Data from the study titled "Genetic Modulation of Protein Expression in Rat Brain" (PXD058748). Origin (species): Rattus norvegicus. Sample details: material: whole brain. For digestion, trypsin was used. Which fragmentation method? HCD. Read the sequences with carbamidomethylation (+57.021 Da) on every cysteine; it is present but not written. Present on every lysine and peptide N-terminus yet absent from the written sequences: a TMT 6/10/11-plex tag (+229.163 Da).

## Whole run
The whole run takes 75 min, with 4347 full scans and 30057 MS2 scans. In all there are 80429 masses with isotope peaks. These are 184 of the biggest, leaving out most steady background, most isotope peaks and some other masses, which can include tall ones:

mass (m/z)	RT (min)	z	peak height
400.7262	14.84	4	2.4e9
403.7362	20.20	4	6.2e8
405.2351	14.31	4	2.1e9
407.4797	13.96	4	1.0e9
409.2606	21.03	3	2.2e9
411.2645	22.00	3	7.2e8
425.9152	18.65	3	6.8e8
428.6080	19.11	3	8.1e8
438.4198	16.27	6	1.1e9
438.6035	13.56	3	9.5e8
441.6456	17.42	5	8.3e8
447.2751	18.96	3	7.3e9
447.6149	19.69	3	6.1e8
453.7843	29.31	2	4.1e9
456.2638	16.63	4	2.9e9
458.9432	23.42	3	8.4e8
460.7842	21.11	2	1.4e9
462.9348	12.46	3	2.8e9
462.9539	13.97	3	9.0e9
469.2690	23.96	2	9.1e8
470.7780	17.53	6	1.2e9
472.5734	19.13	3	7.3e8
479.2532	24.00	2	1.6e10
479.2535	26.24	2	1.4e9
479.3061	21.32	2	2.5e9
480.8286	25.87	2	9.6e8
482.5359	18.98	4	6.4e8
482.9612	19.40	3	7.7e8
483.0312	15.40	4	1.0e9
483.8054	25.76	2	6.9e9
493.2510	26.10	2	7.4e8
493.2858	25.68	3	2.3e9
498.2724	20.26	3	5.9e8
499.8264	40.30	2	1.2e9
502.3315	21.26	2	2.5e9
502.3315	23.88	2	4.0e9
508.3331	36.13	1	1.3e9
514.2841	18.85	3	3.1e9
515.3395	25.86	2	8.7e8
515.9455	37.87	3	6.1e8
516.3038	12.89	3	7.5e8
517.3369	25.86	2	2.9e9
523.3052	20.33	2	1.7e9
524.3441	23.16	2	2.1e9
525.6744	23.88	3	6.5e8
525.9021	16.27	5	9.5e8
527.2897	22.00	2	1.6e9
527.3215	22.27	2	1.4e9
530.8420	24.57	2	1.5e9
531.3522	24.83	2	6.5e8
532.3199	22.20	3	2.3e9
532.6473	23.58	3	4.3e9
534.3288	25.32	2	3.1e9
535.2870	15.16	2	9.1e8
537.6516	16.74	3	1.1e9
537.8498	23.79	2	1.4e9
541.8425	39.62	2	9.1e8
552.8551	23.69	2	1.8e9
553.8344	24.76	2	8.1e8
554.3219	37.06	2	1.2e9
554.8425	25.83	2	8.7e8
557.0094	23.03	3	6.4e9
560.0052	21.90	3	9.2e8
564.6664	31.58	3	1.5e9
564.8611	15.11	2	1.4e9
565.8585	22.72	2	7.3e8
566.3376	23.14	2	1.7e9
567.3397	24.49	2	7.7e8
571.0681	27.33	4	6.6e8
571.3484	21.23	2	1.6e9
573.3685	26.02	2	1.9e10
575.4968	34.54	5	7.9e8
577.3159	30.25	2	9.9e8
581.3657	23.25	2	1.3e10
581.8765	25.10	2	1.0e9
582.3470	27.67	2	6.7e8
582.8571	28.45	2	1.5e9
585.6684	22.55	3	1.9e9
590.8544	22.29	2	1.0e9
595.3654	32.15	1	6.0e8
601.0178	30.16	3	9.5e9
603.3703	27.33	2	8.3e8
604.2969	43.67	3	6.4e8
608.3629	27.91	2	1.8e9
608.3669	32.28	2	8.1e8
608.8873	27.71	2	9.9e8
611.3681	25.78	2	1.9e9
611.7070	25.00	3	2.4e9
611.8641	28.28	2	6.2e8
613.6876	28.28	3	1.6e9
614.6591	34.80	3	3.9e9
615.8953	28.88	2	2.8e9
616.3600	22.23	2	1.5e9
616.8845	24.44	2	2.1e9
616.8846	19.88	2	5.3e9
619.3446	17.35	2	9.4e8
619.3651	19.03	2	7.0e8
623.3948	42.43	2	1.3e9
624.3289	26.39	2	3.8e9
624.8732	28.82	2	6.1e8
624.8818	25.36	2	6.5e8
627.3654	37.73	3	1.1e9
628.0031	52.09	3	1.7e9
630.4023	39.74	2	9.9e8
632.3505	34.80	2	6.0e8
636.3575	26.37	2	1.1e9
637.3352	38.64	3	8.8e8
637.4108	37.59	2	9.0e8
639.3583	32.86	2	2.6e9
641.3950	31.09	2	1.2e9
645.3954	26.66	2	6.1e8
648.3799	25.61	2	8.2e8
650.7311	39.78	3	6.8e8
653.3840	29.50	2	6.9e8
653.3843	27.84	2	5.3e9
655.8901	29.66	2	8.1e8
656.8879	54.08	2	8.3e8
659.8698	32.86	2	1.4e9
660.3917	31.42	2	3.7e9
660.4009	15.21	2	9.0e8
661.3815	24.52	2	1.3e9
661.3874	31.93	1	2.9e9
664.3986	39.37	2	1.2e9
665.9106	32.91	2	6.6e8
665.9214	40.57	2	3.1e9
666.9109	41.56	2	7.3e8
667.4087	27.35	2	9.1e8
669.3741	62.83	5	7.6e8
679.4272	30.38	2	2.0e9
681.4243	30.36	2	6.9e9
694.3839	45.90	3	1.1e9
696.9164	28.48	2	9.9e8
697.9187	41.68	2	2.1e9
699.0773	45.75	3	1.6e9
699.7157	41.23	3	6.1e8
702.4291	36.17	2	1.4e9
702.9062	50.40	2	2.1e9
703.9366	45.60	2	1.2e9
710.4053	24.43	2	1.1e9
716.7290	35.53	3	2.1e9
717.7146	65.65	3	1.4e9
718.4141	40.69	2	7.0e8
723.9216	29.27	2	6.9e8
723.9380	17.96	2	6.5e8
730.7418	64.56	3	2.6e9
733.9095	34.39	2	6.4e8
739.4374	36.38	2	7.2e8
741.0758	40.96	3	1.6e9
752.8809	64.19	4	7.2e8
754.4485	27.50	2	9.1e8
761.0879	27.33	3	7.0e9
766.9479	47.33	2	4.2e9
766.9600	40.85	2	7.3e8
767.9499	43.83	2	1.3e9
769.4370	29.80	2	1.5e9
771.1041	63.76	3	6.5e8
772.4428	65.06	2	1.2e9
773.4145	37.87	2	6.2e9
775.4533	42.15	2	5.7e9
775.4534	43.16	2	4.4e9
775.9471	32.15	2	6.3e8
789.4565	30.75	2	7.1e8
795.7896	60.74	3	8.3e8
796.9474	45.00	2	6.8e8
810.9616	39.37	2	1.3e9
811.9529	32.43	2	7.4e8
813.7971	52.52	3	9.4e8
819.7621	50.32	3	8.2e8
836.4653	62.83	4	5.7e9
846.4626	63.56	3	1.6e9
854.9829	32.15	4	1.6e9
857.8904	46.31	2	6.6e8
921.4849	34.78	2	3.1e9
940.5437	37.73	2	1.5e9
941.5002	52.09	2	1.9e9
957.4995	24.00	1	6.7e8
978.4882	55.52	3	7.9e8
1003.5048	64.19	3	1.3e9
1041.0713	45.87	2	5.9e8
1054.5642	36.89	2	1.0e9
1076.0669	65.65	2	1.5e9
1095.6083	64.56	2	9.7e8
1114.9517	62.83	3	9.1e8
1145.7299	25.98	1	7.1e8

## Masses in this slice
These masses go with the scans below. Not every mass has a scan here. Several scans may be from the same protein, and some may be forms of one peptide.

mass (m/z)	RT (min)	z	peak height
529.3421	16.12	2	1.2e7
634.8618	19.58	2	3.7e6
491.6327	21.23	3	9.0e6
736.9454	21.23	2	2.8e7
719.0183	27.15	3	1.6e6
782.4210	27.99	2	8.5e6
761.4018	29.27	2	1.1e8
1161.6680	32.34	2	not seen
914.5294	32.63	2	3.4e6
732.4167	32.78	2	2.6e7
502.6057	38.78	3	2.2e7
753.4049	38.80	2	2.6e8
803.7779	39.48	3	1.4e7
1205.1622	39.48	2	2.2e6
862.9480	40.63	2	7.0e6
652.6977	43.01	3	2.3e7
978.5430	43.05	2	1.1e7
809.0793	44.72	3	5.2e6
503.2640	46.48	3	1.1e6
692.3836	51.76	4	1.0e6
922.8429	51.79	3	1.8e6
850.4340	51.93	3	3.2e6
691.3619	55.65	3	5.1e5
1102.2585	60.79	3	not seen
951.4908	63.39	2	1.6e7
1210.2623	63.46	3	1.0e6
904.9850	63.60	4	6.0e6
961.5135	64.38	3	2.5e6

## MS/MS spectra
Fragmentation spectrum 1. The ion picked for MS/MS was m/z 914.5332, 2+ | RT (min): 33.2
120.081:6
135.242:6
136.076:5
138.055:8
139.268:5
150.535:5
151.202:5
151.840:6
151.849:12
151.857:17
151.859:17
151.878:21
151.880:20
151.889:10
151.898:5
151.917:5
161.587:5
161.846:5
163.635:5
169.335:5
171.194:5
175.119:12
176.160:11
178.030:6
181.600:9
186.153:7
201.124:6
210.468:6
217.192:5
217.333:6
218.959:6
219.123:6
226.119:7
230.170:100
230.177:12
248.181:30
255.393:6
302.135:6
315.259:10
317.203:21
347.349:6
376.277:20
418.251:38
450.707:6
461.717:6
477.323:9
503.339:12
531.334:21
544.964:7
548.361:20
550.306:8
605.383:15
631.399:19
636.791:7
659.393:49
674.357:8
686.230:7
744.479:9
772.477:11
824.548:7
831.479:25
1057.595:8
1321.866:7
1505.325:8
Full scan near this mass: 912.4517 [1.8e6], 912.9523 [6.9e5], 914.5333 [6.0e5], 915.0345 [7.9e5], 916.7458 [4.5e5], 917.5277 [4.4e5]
Hits:
#1 STLQLPQPEGATK: 0.99
Peaks accounted for: 376.277 = y1, 477.323 = y2, 548.361 = y3, 605.383 = y4, 831.479 = y6, 317.203 = b1, 418.251 = b2, 531.334 = b3, 659.393 = b4, 772.477 = b5, 503.339 = a3, 631.399 = a4, 744.479 = a5, 230.170 = intact tag

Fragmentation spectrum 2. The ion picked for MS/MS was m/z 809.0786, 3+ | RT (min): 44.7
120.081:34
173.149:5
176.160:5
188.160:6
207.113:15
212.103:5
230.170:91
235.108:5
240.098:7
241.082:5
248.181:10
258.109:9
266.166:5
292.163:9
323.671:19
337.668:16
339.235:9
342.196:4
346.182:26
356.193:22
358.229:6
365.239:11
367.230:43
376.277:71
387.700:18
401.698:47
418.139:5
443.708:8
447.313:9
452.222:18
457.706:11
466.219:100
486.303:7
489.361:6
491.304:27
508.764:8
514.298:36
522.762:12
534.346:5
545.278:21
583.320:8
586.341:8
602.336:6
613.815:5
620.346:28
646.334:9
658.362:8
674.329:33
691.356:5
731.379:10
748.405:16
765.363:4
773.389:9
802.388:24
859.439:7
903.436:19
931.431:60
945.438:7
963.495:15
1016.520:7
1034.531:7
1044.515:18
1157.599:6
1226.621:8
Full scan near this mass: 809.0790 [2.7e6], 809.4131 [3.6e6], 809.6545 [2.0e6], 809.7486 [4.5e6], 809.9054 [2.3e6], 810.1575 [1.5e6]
Hits:
#1 HFCQEILSFASQQEDK: 0.99
Peaks accounted for: 376.277 = y1, 491.304 = y2, 620.346 = y3, 748.405 = y4, 963.495 = y6, 1034.531 = y7, 691.356 = y10^2+, 367.230 = b1, 514.298 = b2, 674.329 = b3, 337.668 = b3^2+, 802.388 = b4, 401.698 = b4^2+, 931.431 = b5, 466.219 = b5^2+, 1044.515 = b6, 522.762 = b6^2+, 1157.599 = b7, 602.336 = y3-18, 731.379 = y4-17, 859.439 = y5-17, 1016.520 = y7-18, 508.764 = y7-18^2+, 457.706 = b5-17^2+, 1226.621 = b8-18, 613.815 = b8-18^2+, 339.235 = a1, 486.303 = a2, 646.334 = a3, 903.436 = a5, 207.113 = internal SF-28, 235.108 = internal SF, 240.098 = internal QE-18, 258.109 = internal QE, 418.139 = internal CQE, 120.081 = imm. F, 230.170 = intact tag

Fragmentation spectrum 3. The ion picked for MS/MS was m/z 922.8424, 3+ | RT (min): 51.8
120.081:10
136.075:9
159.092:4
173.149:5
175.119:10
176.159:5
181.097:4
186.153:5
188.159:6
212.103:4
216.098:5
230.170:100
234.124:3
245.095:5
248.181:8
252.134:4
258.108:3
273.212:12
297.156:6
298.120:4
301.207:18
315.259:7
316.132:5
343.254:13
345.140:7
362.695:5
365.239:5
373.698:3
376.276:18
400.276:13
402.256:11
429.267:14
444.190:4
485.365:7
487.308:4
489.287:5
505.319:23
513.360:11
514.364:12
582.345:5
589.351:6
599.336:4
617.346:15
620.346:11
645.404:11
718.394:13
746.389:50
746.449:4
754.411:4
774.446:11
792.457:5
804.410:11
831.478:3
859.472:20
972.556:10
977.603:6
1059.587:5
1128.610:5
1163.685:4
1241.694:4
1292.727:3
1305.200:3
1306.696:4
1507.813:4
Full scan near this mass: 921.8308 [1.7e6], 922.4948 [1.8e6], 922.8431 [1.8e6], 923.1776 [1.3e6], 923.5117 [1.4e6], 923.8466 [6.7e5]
Hits:
#1 ATSQEILSSISQEWKDEK: 0.99
Peaks accounted for: 376.276 = y1, 505.319 = y2, 620.346 = y3, 977.603 = y4, 1163.685 = y5, 582.345 = y5^2+, 1292.727 = y6, 1507.813 = y8, 754.411 = y8^2+, 301.207 = b1, 402.256 = b2, 489.287 = b3, 617.346 = b4, 746.389 = b5, 859.472 = b6, 972.556 = b7, 1059.587 = b8, 487.308 = y2-18, 599.336 = b4-18, 1128.610 = b9-18, 1241.694 = b10-18, 273.212 = a1, 589.351 = a4, 718.394 = a5, 831.478 = a6, 345.140 = internal SQE, 444.190 = internal QEW, 159.092 = imm. W, 230.170 = intact tag

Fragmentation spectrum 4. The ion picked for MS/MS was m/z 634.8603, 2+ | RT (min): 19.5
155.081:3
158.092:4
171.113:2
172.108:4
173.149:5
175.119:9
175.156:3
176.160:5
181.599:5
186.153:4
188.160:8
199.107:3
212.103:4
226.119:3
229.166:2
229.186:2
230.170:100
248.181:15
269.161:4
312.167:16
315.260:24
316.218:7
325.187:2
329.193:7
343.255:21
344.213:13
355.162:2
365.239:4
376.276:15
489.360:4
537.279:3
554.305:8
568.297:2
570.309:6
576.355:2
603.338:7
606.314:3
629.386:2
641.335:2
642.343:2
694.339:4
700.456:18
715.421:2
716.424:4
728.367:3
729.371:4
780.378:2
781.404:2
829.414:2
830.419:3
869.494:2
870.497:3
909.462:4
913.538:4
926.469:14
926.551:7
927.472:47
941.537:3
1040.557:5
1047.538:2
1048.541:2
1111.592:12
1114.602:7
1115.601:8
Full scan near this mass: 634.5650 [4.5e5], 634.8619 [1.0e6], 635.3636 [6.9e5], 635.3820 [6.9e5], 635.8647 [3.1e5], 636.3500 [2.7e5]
Hits:
#1 LPTSSPGAPGR: 0.99
Peaks accounted for: 175.119 = y1, 329.193 = y3, 554.305 = y6, 641.335 = y7, 728.367 = y8, 829.414 = y9, 926.469 = y10, 343.255 = b1, 715.421 = b5, 869.494 = b7, 158.092 = y1-17, 312.167 = y3-17, 537.279 = y6-17, 315.260 = a1, 226.119 = internal PGA, 230.170 = intact tag

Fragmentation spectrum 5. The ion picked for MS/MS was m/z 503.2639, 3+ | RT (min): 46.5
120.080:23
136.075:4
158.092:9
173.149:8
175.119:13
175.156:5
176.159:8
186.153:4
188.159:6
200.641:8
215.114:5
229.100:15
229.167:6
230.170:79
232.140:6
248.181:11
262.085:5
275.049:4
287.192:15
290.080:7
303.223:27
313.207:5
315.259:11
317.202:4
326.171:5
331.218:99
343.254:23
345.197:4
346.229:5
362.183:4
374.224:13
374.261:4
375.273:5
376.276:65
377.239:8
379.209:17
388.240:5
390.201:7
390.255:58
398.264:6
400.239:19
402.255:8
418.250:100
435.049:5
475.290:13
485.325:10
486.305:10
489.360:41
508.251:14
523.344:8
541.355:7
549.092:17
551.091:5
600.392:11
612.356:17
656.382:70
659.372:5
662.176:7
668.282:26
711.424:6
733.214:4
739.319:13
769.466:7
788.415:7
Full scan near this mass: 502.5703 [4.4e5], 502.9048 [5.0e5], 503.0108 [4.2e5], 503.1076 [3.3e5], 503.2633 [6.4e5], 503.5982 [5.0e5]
Hits:
#1 TPLDLACEFGR: 0.99
Peaks accounted for: 175.119 = y1, 232.140 = y2, 379.209 = y3, 508.251 = y4, 668.282 = y5, 739.319 = y6, 331.218 = b1, 541.355 = b3, 656.382 = b4, 769.466 = b5, 158.092 = y1-17, 215.114 = y2-17, 362.183 = y3-17, 523.344 = b3-18, 303.223 = a1, 326.171 = internal PLD, 120.080 = imm. F, 230.170 = intact tag

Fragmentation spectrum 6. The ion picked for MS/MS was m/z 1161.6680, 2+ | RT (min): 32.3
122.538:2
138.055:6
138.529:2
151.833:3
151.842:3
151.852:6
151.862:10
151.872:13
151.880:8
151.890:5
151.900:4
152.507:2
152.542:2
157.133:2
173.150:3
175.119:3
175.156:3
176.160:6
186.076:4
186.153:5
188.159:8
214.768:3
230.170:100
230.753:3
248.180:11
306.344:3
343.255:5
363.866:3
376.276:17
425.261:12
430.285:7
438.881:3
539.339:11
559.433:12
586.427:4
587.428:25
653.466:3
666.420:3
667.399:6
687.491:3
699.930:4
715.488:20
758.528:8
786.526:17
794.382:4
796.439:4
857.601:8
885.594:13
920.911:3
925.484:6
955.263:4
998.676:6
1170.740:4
Hits:
#1 KQAVIGNLDEEQYK: 0.99
Peaks accounted for: 376.276 = y1, 539.339 = y2, 667.399 = y3, 796.439 = y4, 925.484 = y5, 587.428 = b1, 715.488 = b2, 786.526 = b3, 885.594 = b4, 998.676 = b5, 559.433 = a1, 687.491 = a2, 758.528 = a3, 857.601 = a4, 230.170 = intact tag

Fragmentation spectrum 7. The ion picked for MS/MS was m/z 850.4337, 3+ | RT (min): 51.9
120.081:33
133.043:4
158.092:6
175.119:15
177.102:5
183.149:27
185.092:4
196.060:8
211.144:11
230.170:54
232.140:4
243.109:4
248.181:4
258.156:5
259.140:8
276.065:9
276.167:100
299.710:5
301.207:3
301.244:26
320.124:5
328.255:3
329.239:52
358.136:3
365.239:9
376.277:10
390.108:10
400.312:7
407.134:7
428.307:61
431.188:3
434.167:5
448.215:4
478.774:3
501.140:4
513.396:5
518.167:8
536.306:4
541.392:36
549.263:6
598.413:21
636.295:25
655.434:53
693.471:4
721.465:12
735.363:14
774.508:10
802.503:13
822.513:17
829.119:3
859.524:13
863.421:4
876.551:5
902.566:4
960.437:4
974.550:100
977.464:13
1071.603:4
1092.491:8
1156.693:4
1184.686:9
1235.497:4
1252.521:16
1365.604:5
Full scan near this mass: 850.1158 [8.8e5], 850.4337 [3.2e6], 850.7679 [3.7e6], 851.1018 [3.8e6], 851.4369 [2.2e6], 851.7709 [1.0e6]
Hits:
#1 VVIGGFGDPLICDNQVSTGDTR: 0.99
Peaks accounted for: 175.119 = y1, 276.167 = y2, 448.215 = y4, 549.263 = y5, 636.295 = y6, 735.363 = y7, 863.421 = y8, 977.464 = y9, 1092.491 = y10, 1252.521 = y11, 1365.604 = y12, 329.239 = b1, 428.307 = b2, 541.392 = b3, 598.413 = b4, 655.434 = b5, 802.503 = b6, 859.524 = b7, 974.550 = b8, 1071.603 = b9, 1184.686 = b10, 158.092 = y1-17, 258.156 = y2-18, 259.140 = y2-17, 431.188 = y4-17, 960.437 = y9-17, 1235.497 = y11-17, 301.244 = a1, 400.312 = a2, 513.396 = a3, 774.508 = a6, 1156.693 = a10, 183.149 = internal PL-28, 211.144 = internal PL, 243.109 = internal NQ, 276.065 = internal CD, 320.124 = internal FGD, 358.136 = internal DNQ, 390.108 = internal CDN, 518.167 = internal CDNQ, 120.081 = imm. F, 133.043 = imm. C(cam), 230.170 = intact tag

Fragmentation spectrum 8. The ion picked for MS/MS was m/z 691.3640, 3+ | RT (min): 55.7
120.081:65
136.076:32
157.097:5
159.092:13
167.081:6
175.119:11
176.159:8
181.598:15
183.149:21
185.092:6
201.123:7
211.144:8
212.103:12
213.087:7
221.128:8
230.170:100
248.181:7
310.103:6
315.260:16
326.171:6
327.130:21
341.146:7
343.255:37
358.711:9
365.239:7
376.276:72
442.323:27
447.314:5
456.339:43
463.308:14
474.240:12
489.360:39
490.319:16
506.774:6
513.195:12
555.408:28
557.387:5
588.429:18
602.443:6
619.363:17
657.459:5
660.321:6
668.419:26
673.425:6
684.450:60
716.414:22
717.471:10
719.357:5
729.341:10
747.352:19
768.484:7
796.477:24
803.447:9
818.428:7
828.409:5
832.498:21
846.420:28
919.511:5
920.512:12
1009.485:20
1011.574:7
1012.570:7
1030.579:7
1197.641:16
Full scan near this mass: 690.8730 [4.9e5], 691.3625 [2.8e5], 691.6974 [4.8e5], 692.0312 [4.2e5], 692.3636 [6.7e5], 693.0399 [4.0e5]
Hits:
#1 EDWSVYLFSPENK: 0.99
Peaks accounted for: 376.276 = y1, 490.319 = y2, 619.363 = y3, 716.414 = y4, 358.711 = y4^2+, 803.447 = y5, 474.240 = b2, 660.321 = b3, 747.352 = b4, 846.420 = b5, 1009.485 = b6, 729.341 = b4-18, 828.409 = b5-18, 719.357 = a4, 818.428 = a5, 341.146 = internal PEN, 120.081 = imm. F, 136.076 = imm. Y, 159.092 = imm. W, 230.170 = intact tag

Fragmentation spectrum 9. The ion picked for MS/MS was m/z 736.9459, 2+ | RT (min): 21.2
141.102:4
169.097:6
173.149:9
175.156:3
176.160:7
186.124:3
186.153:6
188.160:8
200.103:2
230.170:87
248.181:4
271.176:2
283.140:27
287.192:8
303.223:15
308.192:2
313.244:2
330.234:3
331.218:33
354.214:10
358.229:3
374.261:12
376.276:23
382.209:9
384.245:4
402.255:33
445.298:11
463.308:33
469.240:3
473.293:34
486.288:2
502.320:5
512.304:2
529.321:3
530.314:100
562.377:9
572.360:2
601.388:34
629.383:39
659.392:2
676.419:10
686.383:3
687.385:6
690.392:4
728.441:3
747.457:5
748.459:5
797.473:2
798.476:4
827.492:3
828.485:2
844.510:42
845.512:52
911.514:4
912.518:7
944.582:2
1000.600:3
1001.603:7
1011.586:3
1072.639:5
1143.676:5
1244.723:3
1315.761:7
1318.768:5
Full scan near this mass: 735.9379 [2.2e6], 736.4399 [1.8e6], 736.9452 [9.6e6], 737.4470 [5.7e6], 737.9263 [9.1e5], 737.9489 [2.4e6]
Hits:
#1 TAAGVPANVSK: 0.99
Peaks accounted for: 376.276 = y1, 463.308 = y2, 562.377 = y3, 676.419 = y4, 747.457 = y5, 844.510 = y6, 1000.600 = y8, 331.218 = b1, 402.255 = b2, 473.293 = b3, 530.314 = b4, 629.383 = b5, 797.473 = b7, 911.514 = b8, 659.392 = y4-17, 384.245 = b2-18, 512.304 = b4-18, 303.223 = a1, 374.261 = a2, 445.298 = a3, 502.320 = a4, 601.388 = a5, 141.102 = internal PA-28, 169.097 = internal PA, 200.103 = internal AAG, 283.140 = internal PAN, 382.209 = internal VPAN, 469.240 = internal PANVS, 230.170 = intact tag

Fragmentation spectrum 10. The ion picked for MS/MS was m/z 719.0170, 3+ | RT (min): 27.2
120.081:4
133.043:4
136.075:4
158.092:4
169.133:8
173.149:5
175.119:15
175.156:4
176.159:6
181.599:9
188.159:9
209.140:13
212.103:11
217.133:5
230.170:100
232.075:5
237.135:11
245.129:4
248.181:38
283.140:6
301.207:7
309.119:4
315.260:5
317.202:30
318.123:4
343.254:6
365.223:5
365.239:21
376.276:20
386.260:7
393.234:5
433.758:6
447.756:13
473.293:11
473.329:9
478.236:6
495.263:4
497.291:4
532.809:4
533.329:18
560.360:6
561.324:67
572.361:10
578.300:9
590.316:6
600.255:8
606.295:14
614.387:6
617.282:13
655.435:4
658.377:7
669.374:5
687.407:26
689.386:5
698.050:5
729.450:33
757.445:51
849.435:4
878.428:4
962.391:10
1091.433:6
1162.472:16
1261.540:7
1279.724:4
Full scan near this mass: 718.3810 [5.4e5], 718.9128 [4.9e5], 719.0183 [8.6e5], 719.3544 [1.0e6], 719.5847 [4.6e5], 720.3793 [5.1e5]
Hits:
#1 SPFPVHVAEACNPNACR: 0.99
Peaks accounted for: 175.119 = y1, 617.282 = y5, 962.391 = y8, 1091.433 = y9, 1162.472 = y10, 1261.540 = y11, 317.202 = b1, 561.324 = b3, 658.377 = b4, 757.445 = b5, 447.756 = b6^2+, 497.291 = b7^2+, 532.809 = b8^2+, 158.092 = y1-17, 318.123 = y2-17, 600.255 = y5-17, 386.260 = a2, 533.329 = a3, 729.450 = a5, 283.140 = internal PNA, 120.081 = imm. F, 133.043 = imm. C(cam), 230.170 = intact tag

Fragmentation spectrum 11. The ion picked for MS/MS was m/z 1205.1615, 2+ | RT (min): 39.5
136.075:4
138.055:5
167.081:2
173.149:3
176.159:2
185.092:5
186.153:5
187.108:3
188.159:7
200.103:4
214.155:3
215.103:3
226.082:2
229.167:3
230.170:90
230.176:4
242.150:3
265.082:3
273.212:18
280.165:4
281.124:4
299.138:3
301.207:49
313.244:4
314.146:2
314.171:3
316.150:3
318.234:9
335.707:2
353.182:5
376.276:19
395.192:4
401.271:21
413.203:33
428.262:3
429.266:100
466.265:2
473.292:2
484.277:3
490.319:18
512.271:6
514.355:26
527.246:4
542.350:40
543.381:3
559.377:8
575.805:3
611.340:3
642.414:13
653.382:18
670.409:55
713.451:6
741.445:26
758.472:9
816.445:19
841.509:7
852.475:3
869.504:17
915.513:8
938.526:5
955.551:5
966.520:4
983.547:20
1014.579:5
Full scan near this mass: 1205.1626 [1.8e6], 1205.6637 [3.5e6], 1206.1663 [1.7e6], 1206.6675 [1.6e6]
Hits:
#1 AQIQAQNPSIDVVYYNK: 0.99
Peaks accounted for: 376.276 = y1, 490.319 = y2, 653.382 = y3, 816.445 = y4, 915.513 = y5, 1014.579 = y6, 301.207 = b1, 429.266 = b2, 542.350 = b3, 670.409 = b4, 741.445 = b5, 869.504 = b6, 983.547 = b7, 473.292 = y2-17, 852.475 = b6-17, 966.520 = b7-17, 273.212 = a1, 401.271 = a2, 514.355 = a3, 642.414 = a4, 713.451 = a5, 841.509 = a6, 955.551 = a7, 167.081 = internal PS-18, 185.092 = internal PS, 187.108 = internal DV-28, 200.103 = internal QA, 214.155 = internal QI-28, 215.103 = internal DV, 242.150 = internal QI, 314.146 = internal AQN, 314.171 = internal DVV, 316.150 = internal SID, 413.203 = internal PSID, 512.271 = internal PSIDV, 611.340 = internal PSIDVV, 136.075 = imm. Y, 230.170 = intact tag

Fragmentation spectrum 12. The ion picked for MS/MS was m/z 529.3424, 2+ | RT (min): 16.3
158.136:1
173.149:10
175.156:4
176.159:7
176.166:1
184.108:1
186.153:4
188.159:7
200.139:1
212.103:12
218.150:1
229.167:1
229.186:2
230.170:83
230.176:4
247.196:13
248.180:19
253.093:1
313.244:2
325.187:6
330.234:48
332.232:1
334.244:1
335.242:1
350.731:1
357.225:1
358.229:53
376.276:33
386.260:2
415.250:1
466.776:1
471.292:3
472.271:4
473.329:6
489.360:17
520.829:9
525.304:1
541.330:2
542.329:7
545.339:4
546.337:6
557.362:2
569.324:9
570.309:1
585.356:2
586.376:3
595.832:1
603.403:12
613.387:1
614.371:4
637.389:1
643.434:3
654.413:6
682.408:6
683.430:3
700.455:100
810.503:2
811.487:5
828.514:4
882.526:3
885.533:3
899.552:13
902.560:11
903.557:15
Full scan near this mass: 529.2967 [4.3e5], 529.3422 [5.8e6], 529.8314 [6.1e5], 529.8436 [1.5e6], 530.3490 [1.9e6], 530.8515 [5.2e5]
Hits: no peptide assigned

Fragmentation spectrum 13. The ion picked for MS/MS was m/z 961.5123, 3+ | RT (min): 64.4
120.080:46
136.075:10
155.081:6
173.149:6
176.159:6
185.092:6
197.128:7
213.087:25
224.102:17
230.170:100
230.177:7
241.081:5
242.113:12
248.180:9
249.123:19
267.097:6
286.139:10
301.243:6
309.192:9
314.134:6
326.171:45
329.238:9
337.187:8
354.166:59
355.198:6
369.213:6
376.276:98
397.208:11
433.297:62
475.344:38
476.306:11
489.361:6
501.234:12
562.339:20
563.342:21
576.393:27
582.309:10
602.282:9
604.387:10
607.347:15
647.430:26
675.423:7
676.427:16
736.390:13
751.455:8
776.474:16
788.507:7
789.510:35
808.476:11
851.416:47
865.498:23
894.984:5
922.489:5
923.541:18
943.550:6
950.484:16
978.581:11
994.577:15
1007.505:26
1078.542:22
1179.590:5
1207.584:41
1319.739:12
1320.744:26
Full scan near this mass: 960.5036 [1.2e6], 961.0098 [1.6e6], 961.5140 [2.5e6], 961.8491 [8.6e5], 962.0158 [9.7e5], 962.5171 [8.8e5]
Hits:
#1 VFMEDVGAEPGSILTELGGFEVK: 0.99
Peaks accounted for: 376.276 = y1, 475.344 = y2, 604.387 = y3, 751.455 = y4, 808.476 = y5, 865.498 = y6, 978.581 = y7, 329.238 = b1, 476.306 = b2, 607.347 = b3, 736.390 = b4, 851.416 = b5, 950.484 = b6, 1007.505 = b7, 1078.542 = b8, 1207.584 = b9, 301.243 = a1, 922.489 = a6, 1179.590 = a9, 224.102 = internal PGS-18, 242.113 = internal PGS, 355.198 = internal PGSI, 120.080 = imm. F, 230.170 = intact tag

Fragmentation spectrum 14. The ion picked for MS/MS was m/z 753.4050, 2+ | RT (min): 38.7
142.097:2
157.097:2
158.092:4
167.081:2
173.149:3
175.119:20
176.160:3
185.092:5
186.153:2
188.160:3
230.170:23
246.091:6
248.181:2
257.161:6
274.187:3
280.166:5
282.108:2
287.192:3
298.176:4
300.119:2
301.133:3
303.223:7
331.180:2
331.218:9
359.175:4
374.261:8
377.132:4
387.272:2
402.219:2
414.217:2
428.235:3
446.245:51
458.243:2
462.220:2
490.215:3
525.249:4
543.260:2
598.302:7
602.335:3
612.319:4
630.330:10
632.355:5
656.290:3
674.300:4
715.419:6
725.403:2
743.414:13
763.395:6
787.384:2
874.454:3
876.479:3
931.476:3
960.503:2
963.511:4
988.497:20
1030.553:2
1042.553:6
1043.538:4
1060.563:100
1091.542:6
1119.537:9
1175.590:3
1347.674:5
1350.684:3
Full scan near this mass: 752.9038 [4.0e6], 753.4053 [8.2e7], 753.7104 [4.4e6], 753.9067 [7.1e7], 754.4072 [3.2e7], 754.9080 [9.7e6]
Hits:
#1 TDPSIMGGMIVR: 0.99
Peaks accounted for: 175.119 = y1, 274.187 = y2, 387.272 = y3, 632.355 = y6, 763.395 = y7, 876.479 = y8, 963.511 = y9, 1060.563 = y10, 1175.590 = y11, 331.218 = b1, 446.245 = b2, 630.330 = b4, 743.414 = b5, 874.454 = b6, 931.476 = b7, 988.497 = b8, 1119.537 = b9, 158.092 = y1-17, 257.161 = y2-17, 1042.553 = y10-18, 1043.538 = y10-17, 428.235 = b2-18, 612.319 = b4-18, 725.403 = b5-18, 303.223 = a1, 602.335 = a4, 715.419 = a5, 960.503 = a8, 1091.542 = a9, 157.097 = internal PS-28, 167.081 = internal PS-18, 185.092 = internal PS, 246.091 = internal MGG, 280.166 = internal PSI-18, 282.108 = internal DPS-18, 298.176 = internal PSI, 300.119 = internal DPS, 359.175 = internal IMGG, 377.132 = internal MGGM, 543.260 = internal PSIMGG, 230.170 = intact tag

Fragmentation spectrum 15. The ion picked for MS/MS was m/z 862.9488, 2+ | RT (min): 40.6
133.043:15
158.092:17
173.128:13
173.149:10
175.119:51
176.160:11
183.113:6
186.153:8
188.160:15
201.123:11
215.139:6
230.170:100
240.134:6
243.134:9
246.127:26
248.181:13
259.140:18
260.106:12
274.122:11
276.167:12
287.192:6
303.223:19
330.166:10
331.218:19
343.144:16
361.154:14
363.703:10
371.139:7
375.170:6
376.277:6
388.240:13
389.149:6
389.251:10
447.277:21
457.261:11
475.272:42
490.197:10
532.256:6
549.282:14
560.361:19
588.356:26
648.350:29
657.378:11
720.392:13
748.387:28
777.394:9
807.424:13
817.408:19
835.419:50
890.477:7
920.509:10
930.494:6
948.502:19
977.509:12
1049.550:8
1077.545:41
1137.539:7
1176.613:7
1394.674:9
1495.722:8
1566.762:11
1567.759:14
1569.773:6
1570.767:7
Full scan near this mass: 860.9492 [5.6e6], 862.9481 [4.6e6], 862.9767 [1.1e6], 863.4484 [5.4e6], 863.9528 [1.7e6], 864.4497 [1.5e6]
Hits:
#1 TGSLCSLEVCITR: 0.99
Peaks accounted for: 175.119 = y1, 276.167 = y2, 389.251 = y3, 549.282 = y4, 648.350 = y5, 777.394 = y6, 890.477 = y7, 977.509 = y8, 1137.539 = y9, 1394.674 = y12, 331.218 = b1, 388.240 = b2, 475.272 = b3, 588.356 = b4, 748.387 = b5, 835.419 = b6, 948.502 = b7, 1077.545 = b8, 1176.613 = b9, 158.092 = y1-17, 259.140 = y2-17, 532.256 = y4-17, 457.261 = b3-18, 817.408 = b6-18, 930.494 = b7-18, 303.223 = a1, 447.277 = a3, 560.361 = a4, 720.392 = a5, 807.424 = a6, 920.509 = a7, 1049.550 = a8, 173.128 = internal SL-28, 183.113 = internal SL-18, 201.123 = internal SL, 215.139 = internal IT, 243.134 = internal LE, 246.127 = internal LC-28, 260.106 = internal VC, 274.122 = internal LC, 330.166 = internal SLE, 343.144 = internal SLC-18, 361.154 = internal SLC, 371.139 = internal EVC-18, 375.170 = internal CIT, 389.149 = internal EVC, 490.197 = internal CSLE, 133.043 = imm. C(cam), 230.170 = intact tag

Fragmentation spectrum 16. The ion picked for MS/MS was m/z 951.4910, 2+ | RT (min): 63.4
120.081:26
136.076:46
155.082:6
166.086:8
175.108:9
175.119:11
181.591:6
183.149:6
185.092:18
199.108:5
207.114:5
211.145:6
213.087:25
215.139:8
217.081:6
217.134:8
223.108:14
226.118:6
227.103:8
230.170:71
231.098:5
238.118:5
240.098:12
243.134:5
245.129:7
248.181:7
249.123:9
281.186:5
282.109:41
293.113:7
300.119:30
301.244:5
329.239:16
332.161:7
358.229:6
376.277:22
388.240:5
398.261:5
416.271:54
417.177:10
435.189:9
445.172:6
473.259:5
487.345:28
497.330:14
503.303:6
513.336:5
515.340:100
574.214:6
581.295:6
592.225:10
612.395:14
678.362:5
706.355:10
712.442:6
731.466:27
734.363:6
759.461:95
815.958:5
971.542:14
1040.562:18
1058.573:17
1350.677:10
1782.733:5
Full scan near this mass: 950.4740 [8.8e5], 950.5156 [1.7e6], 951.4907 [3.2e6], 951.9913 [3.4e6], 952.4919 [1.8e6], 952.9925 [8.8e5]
Hits:
#1 VSVPFPDSYEIATTF: 0.99
Peaks accounted for: 166.086 = y1, 329.239 = b1, 416.271 = b2, 515.340 = b3, 612.395 = b4, 759.461 = b5, 971.542 = b7, 1058.573 = b8, 1350.677 = b10, 249.123 = y2-18, 398.261 = b2-18, 497.330 = b3-18, 1040.562 = b8-18, 301.244 = a1, 487.345 = a3, 731.466 = a5, 185.092 = internal PD-28, 213.087 = internal PD, 215.139 = internal EI-28, 217.134 = internal PF-28, 243.134 = internal EI, 245.129 = internal PF, 282.109 = internal PDS-18, 293.113 = internal YE, 300.119 = internal PDS, 592.225 = internal PDSYE, 120.081 = imm. F, 136.076 = imm. Y, 230.170 = intact tag

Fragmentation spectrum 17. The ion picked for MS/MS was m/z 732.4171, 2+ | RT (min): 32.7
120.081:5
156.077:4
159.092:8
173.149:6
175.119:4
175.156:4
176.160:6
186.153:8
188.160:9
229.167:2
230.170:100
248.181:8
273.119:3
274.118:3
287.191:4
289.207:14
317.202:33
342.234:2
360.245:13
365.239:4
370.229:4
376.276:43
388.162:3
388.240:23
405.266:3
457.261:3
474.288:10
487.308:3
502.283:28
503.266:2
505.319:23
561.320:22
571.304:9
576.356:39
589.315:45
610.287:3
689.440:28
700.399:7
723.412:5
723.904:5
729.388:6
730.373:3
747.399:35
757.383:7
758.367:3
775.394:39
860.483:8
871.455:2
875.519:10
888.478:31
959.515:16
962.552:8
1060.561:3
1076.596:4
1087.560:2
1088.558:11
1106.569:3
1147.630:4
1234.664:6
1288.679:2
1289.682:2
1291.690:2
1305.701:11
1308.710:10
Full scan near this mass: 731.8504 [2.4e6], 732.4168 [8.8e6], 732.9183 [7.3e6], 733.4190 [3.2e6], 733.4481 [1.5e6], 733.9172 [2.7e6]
Hits:
#1 SANSWLAEK: 0.99
Peaks accounted for: 376.276 = y1, 505.319 = y2, 576.356 = y3, 689.440 = y4, 875.519 = y5, 962.552 = y6, 1076.596 = y7, 1147.630 = y8, 317.202 = b1, 388.240 = b2, 502.283 = b3, 589.315 = b4, 775.394 = b5, 888.478 = b6, 959.515 = b7, 1088.558 = b8, 487.308 = y2-18, 370.229 = b2-18, 571.304 = b4-18, 757.383 = b5-18, 758.367 = b5-17, 871.455 = b6-17, 289.207 = a1, 360.245 = a2, 474.288 = a3, 561.320 = a4, 747.399 = a5, 860.483 = a6, 1060.561 = a8, 723.412 = precursor-18^2+, 723.904 = precursor-17^2+, 273.119 = internal ANS, 274.118 = internal SW, 388.162 = internal NSW, 159.092 = imm. W, 230.170 = intact tag

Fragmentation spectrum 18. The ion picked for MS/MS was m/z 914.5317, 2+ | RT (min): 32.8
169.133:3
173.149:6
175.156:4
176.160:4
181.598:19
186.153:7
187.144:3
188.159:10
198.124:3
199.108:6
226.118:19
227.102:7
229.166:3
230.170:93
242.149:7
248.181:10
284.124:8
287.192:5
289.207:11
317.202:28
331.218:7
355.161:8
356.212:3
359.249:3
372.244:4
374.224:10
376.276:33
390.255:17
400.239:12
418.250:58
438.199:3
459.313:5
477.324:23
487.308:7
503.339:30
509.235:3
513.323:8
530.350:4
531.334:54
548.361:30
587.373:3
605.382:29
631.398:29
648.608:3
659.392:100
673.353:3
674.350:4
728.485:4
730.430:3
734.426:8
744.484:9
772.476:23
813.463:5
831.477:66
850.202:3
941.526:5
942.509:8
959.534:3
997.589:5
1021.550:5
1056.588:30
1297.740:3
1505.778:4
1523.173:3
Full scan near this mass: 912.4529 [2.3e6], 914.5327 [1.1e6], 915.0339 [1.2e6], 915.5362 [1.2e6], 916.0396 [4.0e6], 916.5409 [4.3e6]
The same precursor as scan 1 and at about the same time. Recurring here: scan 1's b3, b4, b5, y1, y2, y3, y4 and y6.
Hits:
#1 STLQLPQPEGATK: 0.99
Peaks accounted for: 376.276 = y1, 477.324 = y2, 548.361 = y3, 605.382 = y4, 734.426 = y5, 831.477 = y6, 959.534 = y7, 1056.588 = y8, 1297.740 = y10, 317.202 = b1, 418.250 = b2, 531.334 = b3, 659.392 = b4, 772.476 = b5, 997.589 = b7, 359.249 = y1-17, 459.313 = y2-18, 530.350 = y3-18, 587.373 = y4-18, 813.463 = y6-18, 941.526 = y7-18, 942.509 = y7-17, 400.239 = b2-18, 513.323 = b3-18, 289.207 = a1, 390.255 = a2, 503.339 = a3, 631.398 = a4, 744.484 = a5, 198.124 = internal PQ-28, 199.108 = internal PE-28, 226.118 = internal PQ, 227.102 = internal PE, 242.149 = internal LQ, 284.124 = internal PEG, 355.161 = internal QPE, 509.235 = internal PQPEG, 230.170 = intact tag

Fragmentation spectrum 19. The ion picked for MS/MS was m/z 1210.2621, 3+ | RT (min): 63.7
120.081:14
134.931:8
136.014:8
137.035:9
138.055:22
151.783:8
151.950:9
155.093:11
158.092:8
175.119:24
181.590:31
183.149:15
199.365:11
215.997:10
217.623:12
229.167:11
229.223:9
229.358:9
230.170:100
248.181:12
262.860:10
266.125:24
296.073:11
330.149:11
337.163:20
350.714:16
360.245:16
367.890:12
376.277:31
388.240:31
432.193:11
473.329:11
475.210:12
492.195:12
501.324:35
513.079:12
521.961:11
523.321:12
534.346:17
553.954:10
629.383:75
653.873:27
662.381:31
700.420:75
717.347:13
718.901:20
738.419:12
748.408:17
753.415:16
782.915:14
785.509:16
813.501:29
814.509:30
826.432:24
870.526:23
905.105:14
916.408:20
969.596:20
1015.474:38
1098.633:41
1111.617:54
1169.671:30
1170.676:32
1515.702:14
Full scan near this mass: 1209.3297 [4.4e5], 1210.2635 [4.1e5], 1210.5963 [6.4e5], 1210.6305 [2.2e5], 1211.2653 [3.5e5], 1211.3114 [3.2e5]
Hits:
#1 SALQAIGVEAHQAIM[+15.9949]IGDDIVGDVGGAQQCGM[+15.9949]R: 0.90
Peaks accounted for: 175.119 = y1, 388.240 = b2, 501.324 = b3, 629.383 = b4, 700.420 = b5, 813.501 = b6, 870.526 = b7, 969.596 = b8, 1098.633 = b9, 1169.671 = b10, 653.873 = b11^2+, 753.415 = b13^2+, 158.092 = y1-17, 475.210 = y4-64, 916.408 = y9-64, 1015.474 = y10-64, 360.245 = a2, 473.329 = a3, 785.509 = a6, 337.163 = internal AHQ, 230.170 = intact tag, 814.509 = b6 iso1, 1170.676 = b10 iso1

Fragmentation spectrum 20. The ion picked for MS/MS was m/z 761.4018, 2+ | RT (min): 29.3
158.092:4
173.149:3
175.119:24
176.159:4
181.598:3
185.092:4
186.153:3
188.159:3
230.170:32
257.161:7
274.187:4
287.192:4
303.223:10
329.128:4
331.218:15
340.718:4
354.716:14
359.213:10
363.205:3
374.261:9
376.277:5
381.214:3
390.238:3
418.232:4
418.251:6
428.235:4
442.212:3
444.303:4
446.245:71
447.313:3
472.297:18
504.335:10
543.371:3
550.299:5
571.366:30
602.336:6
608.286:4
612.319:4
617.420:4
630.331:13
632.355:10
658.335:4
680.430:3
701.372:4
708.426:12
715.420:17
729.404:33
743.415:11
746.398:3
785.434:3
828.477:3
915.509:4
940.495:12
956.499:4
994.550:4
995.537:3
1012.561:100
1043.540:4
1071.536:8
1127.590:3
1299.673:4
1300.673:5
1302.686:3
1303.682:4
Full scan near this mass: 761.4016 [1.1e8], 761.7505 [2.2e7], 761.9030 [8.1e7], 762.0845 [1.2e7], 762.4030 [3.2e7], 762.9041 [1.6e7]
Relative to scan 14, this peptide measures about 15.99 Da heavier. The peaks in common include that scan's b1, b2, b4, b5, y1, y2 and y6.
Hits:
#1 TDPSIM[+15.9949]GGMIVR: 0.98
Peaks accounted for: 175.119 = y1, 274.187 = y2, 632.355 = y6, 331.218 = b1, 446.245 = b2, 630.331 = b4, 743.415 = b5, 158.092 = y1-17, 257.161 = y2-17, 828.477 = y8-64, 915.509 = y9-64, 1012.561 = y10-64, 1127.590 = y11-64, 428.235 = b2-18, 612.319 = b4-18, 940.495 = b8-64, 1071.536 = b9-64, 303.223 = a1, 418.251 = a2, 602.336 = a4, 715.420 = a5, 729.404 = precursor-64^2+, 230.170 = intact tag
Another precursor seems to contribute: EIVHIQAGQCGNQIGAK/3 at m/z 761.09, with 376.277 = y1, 447.313 = y2, 472.297 = b2, 504.335 = y3, 571.366 = b3, 617.420 = y4, 708.426 = b4

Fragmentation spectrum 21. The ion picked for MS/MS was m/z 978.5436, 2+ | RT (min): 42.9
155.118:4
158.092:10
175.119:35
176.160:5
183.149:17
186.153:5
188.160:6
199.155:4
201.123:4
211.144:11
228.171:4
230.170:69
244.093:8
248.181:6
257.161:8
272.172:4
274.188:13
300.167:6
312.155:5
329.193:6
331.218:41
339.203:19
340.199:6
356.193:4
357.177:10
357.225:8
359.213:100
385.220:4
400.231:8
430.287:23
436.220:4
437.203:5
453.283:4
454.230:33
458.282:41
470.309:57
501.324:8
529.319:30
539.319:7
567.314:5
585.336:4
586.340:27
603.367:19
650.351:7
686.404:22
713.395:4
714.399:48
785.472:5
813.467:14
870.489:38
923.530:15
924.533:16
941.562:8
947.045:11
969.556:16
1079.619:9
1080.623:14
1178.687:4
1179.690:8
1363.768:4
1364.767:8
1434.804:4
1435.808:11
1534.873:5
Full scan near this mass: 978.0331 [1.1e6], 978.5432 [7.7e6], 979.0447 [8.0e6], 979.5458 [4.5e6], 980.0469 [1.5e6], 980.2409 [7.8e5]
Hits:
#1 EVAGQVGVPLQDLM[+15.9949]VR: 0.99
Peaks accounted for: 175.119 = y1, 274.188 = y2, 359.213 = b1, 458.282 = b2, 529.319 = b3, 586.340 = b4, 714.399 = b5, 813.467 = b6, 870.489 = b7, 969.556 = b8, 1179.690 = b10, 158.092 = y1-17, 257.161 = y2-17, 357.225 = y3-64, 470.309 = y4-64, 585.336 = y5-64, 713.395 = y6-64, 923.530 = y8-64, 1079.619 = y10-64, 1178.687 = y11-64, 1363.768 = y13-64, 1434.804 = y14-64, 331.218 = a1, 430.287 = a2, 501.324 = a3, 686.404 = a5, 785.472 = a6, 941.562 = a8, 183.149 = internal PL-28, 211.144 = internal PL, 244.093 = internal QD, 339.203 = internal PLQ, 356.193 = internal VAGQ, 357.177 = internal LQD, 454.230 = internal PLQD, 567.314 = internal PLQDL, 230.170 = intact tag, 924.533 = y8-64 iso1

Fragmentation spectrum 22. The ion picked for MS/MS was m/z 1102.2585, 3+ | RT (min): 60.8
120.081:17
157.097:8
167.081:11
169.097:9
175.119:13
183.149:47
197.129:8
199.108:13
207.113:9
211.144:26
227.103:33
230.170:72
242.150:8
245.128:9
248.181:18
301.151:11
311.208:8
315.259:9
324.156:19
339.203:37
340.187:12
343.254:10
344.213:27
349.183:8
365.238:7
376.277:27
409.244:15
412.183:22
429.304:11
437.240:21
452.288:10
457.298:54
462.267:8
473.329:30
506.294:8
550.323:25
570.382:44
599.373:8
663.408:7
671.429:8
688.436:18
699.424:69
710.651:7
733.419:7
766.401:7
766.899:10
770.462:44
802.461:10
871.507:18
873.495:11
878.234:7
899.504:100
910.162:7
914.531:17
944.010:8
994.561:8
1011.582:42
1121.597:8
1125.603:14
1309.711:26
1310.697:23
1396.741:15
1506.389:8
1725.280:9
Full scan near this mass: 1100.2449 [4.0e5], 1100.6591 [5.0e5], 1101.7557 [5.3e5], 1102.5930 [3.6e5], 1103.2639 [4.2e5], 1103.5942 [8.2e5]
Hits:
#1 NLIEAEPEGQPLQLFSPSNPPEIIISSR: 0.99
Peaks accounted for: 175.119 = y1, 349.183 = y3, 462.267 = y4, 688.436 = y6, 409.244 = y7^2+, 914.531 = y8, 1011.582 = y9, 506.294 = y9^2+, 1309.711 = y12, 1396.741 = y13, 344.213 = b1, 457.298 = b2, 570.382 = b3, 699.424 = b4, 770.462 = b5, 899.504 = b6, 1125.603 = b8, 994.561 = y9-17, 429.304 = a2, 671.429 = a4, 871.507 = a6, 183.149 = internal PL-28, 199.108 = internal EP-28, 211.144 = internal PL, 227.103 = internal EP, 242.150 = internal LQ, 324.156 = internal PPE, 339.203 = internal QPL, 340.187 = internal PEI, 412.183 = internal PEGQ, 437.240 = internal PPEI, 452.288 = internal PLQL, 550.323 = internal PPEII, 663.408 = internal PPEIII, 120.081 = imm. F, 230.170 = intact tag

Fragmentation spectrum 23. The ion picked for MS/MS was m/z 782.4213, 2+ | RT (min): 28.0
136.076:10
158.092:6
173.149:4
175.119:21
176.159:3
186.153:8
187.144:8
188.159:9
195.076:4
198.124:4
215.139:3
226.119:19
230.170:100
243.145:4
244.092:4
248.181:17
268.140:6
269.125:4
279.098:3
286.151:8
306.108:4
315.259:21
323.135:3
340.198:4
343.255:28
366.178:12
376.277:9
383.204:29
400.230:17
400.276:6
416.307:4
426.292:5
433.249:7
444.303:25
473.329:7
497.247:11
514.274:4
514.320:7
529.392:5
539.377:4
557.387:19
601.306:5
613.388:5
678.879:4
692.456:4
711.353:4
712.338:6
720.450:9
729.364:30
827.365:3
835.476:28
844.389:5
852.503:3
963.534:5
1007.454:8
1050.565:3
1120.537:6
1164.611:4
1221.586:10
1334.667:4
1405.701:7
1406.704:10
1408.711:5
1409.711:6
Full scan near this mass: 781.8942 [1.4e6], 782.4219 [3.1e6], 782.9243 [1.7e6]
Hits:
#1 LTLYDQSNPQR: 0.99
Peaks accounted for: 175.119 = y1, 400.230 = y3, 514.274 = y4, 601.306 = y5, 729.364 = y6, 844.389 = y7, 1007.454 = y8, 1120.537 = y9, 1221.586 = y10, 343.255 = b1, 444.303 = b2, 557.387 = b3, 720.450 = b4, 835.476 = b5, 963.534 = b6, 1050.565 = b7, 1164.611 = b8, 158.092 = y1-17, 286.151 = y2-17, 383.204 = y3-17, 497.247 = y4-17, 711.353 = y6-18, 712.338 = y6-17, 827.365 = y7-17, 426.292 = b2-18, 539.377 = b3-18, 315.259 = a1, 416.307 = a2, 529.392 = a3, 692.456 = a4, 187.144 = internal TL-28, 198.124 = internal PQ-28, 215.139 = internal TL, 226.119 = internal PQ, 244.092 = internal DQ, 279.098 = internal YD, 136.076 = imm. Y, 230.170 = intact tag

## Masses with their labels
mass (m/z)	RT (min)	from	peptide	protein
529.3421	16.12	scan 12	unlabelled	-
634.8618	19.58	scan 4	LPTSSPGAPGR	Cacna1i
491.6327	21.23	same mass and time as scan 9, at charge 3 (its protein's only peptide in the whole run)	TAAGVPANVSK	Reps1 (rests on one peptide)
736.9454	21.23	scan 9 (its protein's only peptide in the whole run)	TAAGVPANVSK	Reps1 (rests on one peptide)
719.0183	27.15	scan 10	SPFPVHVAEACNPNACR	Flnc
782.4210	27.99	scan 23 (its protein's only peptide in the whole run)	LTLYDQSNPQR	Ednrb (rests on one peptide)
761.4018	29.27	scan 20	TDPSIM[+15.9949]GGMIVR	Atp5po
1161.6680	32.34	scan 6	KQAVIGNLDEEQYK	SBF1/SBF2 domain-containing protein (A6IZL7)
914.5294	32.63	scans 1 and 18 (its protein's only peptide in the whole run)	STLQLPQPEGATK	Rims3 (rests on one peptide)
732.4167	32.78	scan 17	SANSWLAEK	SBF1/SBF2 domain-containing protein (A6IZL7)
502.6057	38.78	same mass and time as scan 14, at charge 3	TDPSIMGGMIVR	Atp5po
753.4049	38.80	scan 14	TDPSIMGGMIVR	Atp5po
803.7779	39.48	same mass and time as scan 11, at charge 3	AQIQAQNPSIDVVYYNK	Sfxn3
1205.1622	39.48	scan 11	AQIQAQNPSIDVVYYNK	Sfxn3
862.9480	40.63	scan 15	TGSLCSLEVCITR	Trappc10
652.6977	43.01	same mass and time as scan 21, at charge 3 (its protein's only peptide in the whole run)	EVAGQVGVPLQDLM[+15.9949]VR	Dnpep (rests on one peptide)
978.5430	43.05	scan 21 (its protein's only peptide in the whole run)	EVAGQVGVPLQDLM[+15.9949]VR	Dnpep (rests on one peptide)
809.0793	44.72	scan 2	HFCQEILSFASQQEDK	Trappc10
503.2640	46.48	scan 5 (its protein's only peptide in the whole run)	TPLDLACEFGR	Caskin1 (rests on one peptide)
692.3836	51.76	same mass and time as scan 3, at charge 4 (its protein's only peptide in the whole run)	ATSQEILSSISQEWKDEK	Pip5k1b (rests on one peptide)
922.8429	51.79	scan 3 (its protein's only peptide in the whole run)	ATSQEILSSISQEWKDEK	Pip5k1b (rests on one peptide)
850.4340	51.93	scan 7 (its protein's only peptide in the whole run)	VVIGGFGDPLICDNQVSTGDTR	Agrn (rests on one peptide)
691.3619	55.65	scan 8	EDWSVYLFSPENK	Cacna1i
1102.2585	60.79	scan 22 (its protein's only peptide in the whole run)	NLIEAEPEGQPLQLFSPSNPPEIIISSR	Kcnn3 (rests on one peptide)
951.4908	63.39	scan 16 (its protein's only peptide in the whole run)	VSVPFPDSYEIATTF	Spcs3 (rests on one peptide)
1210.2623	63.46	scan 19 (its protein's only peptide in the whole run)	SALQAIGVEAHQAIM[+15.9949]IGDDIVGDVGGAQQCGM[+15.9949]R	Lhpp (rests on one peptide)
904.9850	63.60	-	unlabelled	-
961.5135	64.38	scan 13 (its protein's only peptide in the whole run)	VFMEDVGAEPGSILTELGGFEVK	Ubr5 (rests on one peptide)

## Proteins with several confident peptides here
- Scans 2 and 15: 2 peptides of Trafficking protein particle complex subunit 10 (Trappc10, F1MAQ4). These scans cover residues 558-573 and 1076-1088 of its 1259 residues.
- Scans 4 and 8: 2 peptides of Voltage-dependent T-type calcium channel subunit alpha (Cacna1i, A0A8I5ZQK3). These scans cover residues 1105-1117 and 1741-1751 of its 2226 residues.
- Scans 6 and 17: 2 peptides of SBF1/SBF2 domain-containing protein (6430548M08Rikl, A6IZL7). These scans cover residues 215-223 and 382-395 of its 407 residues.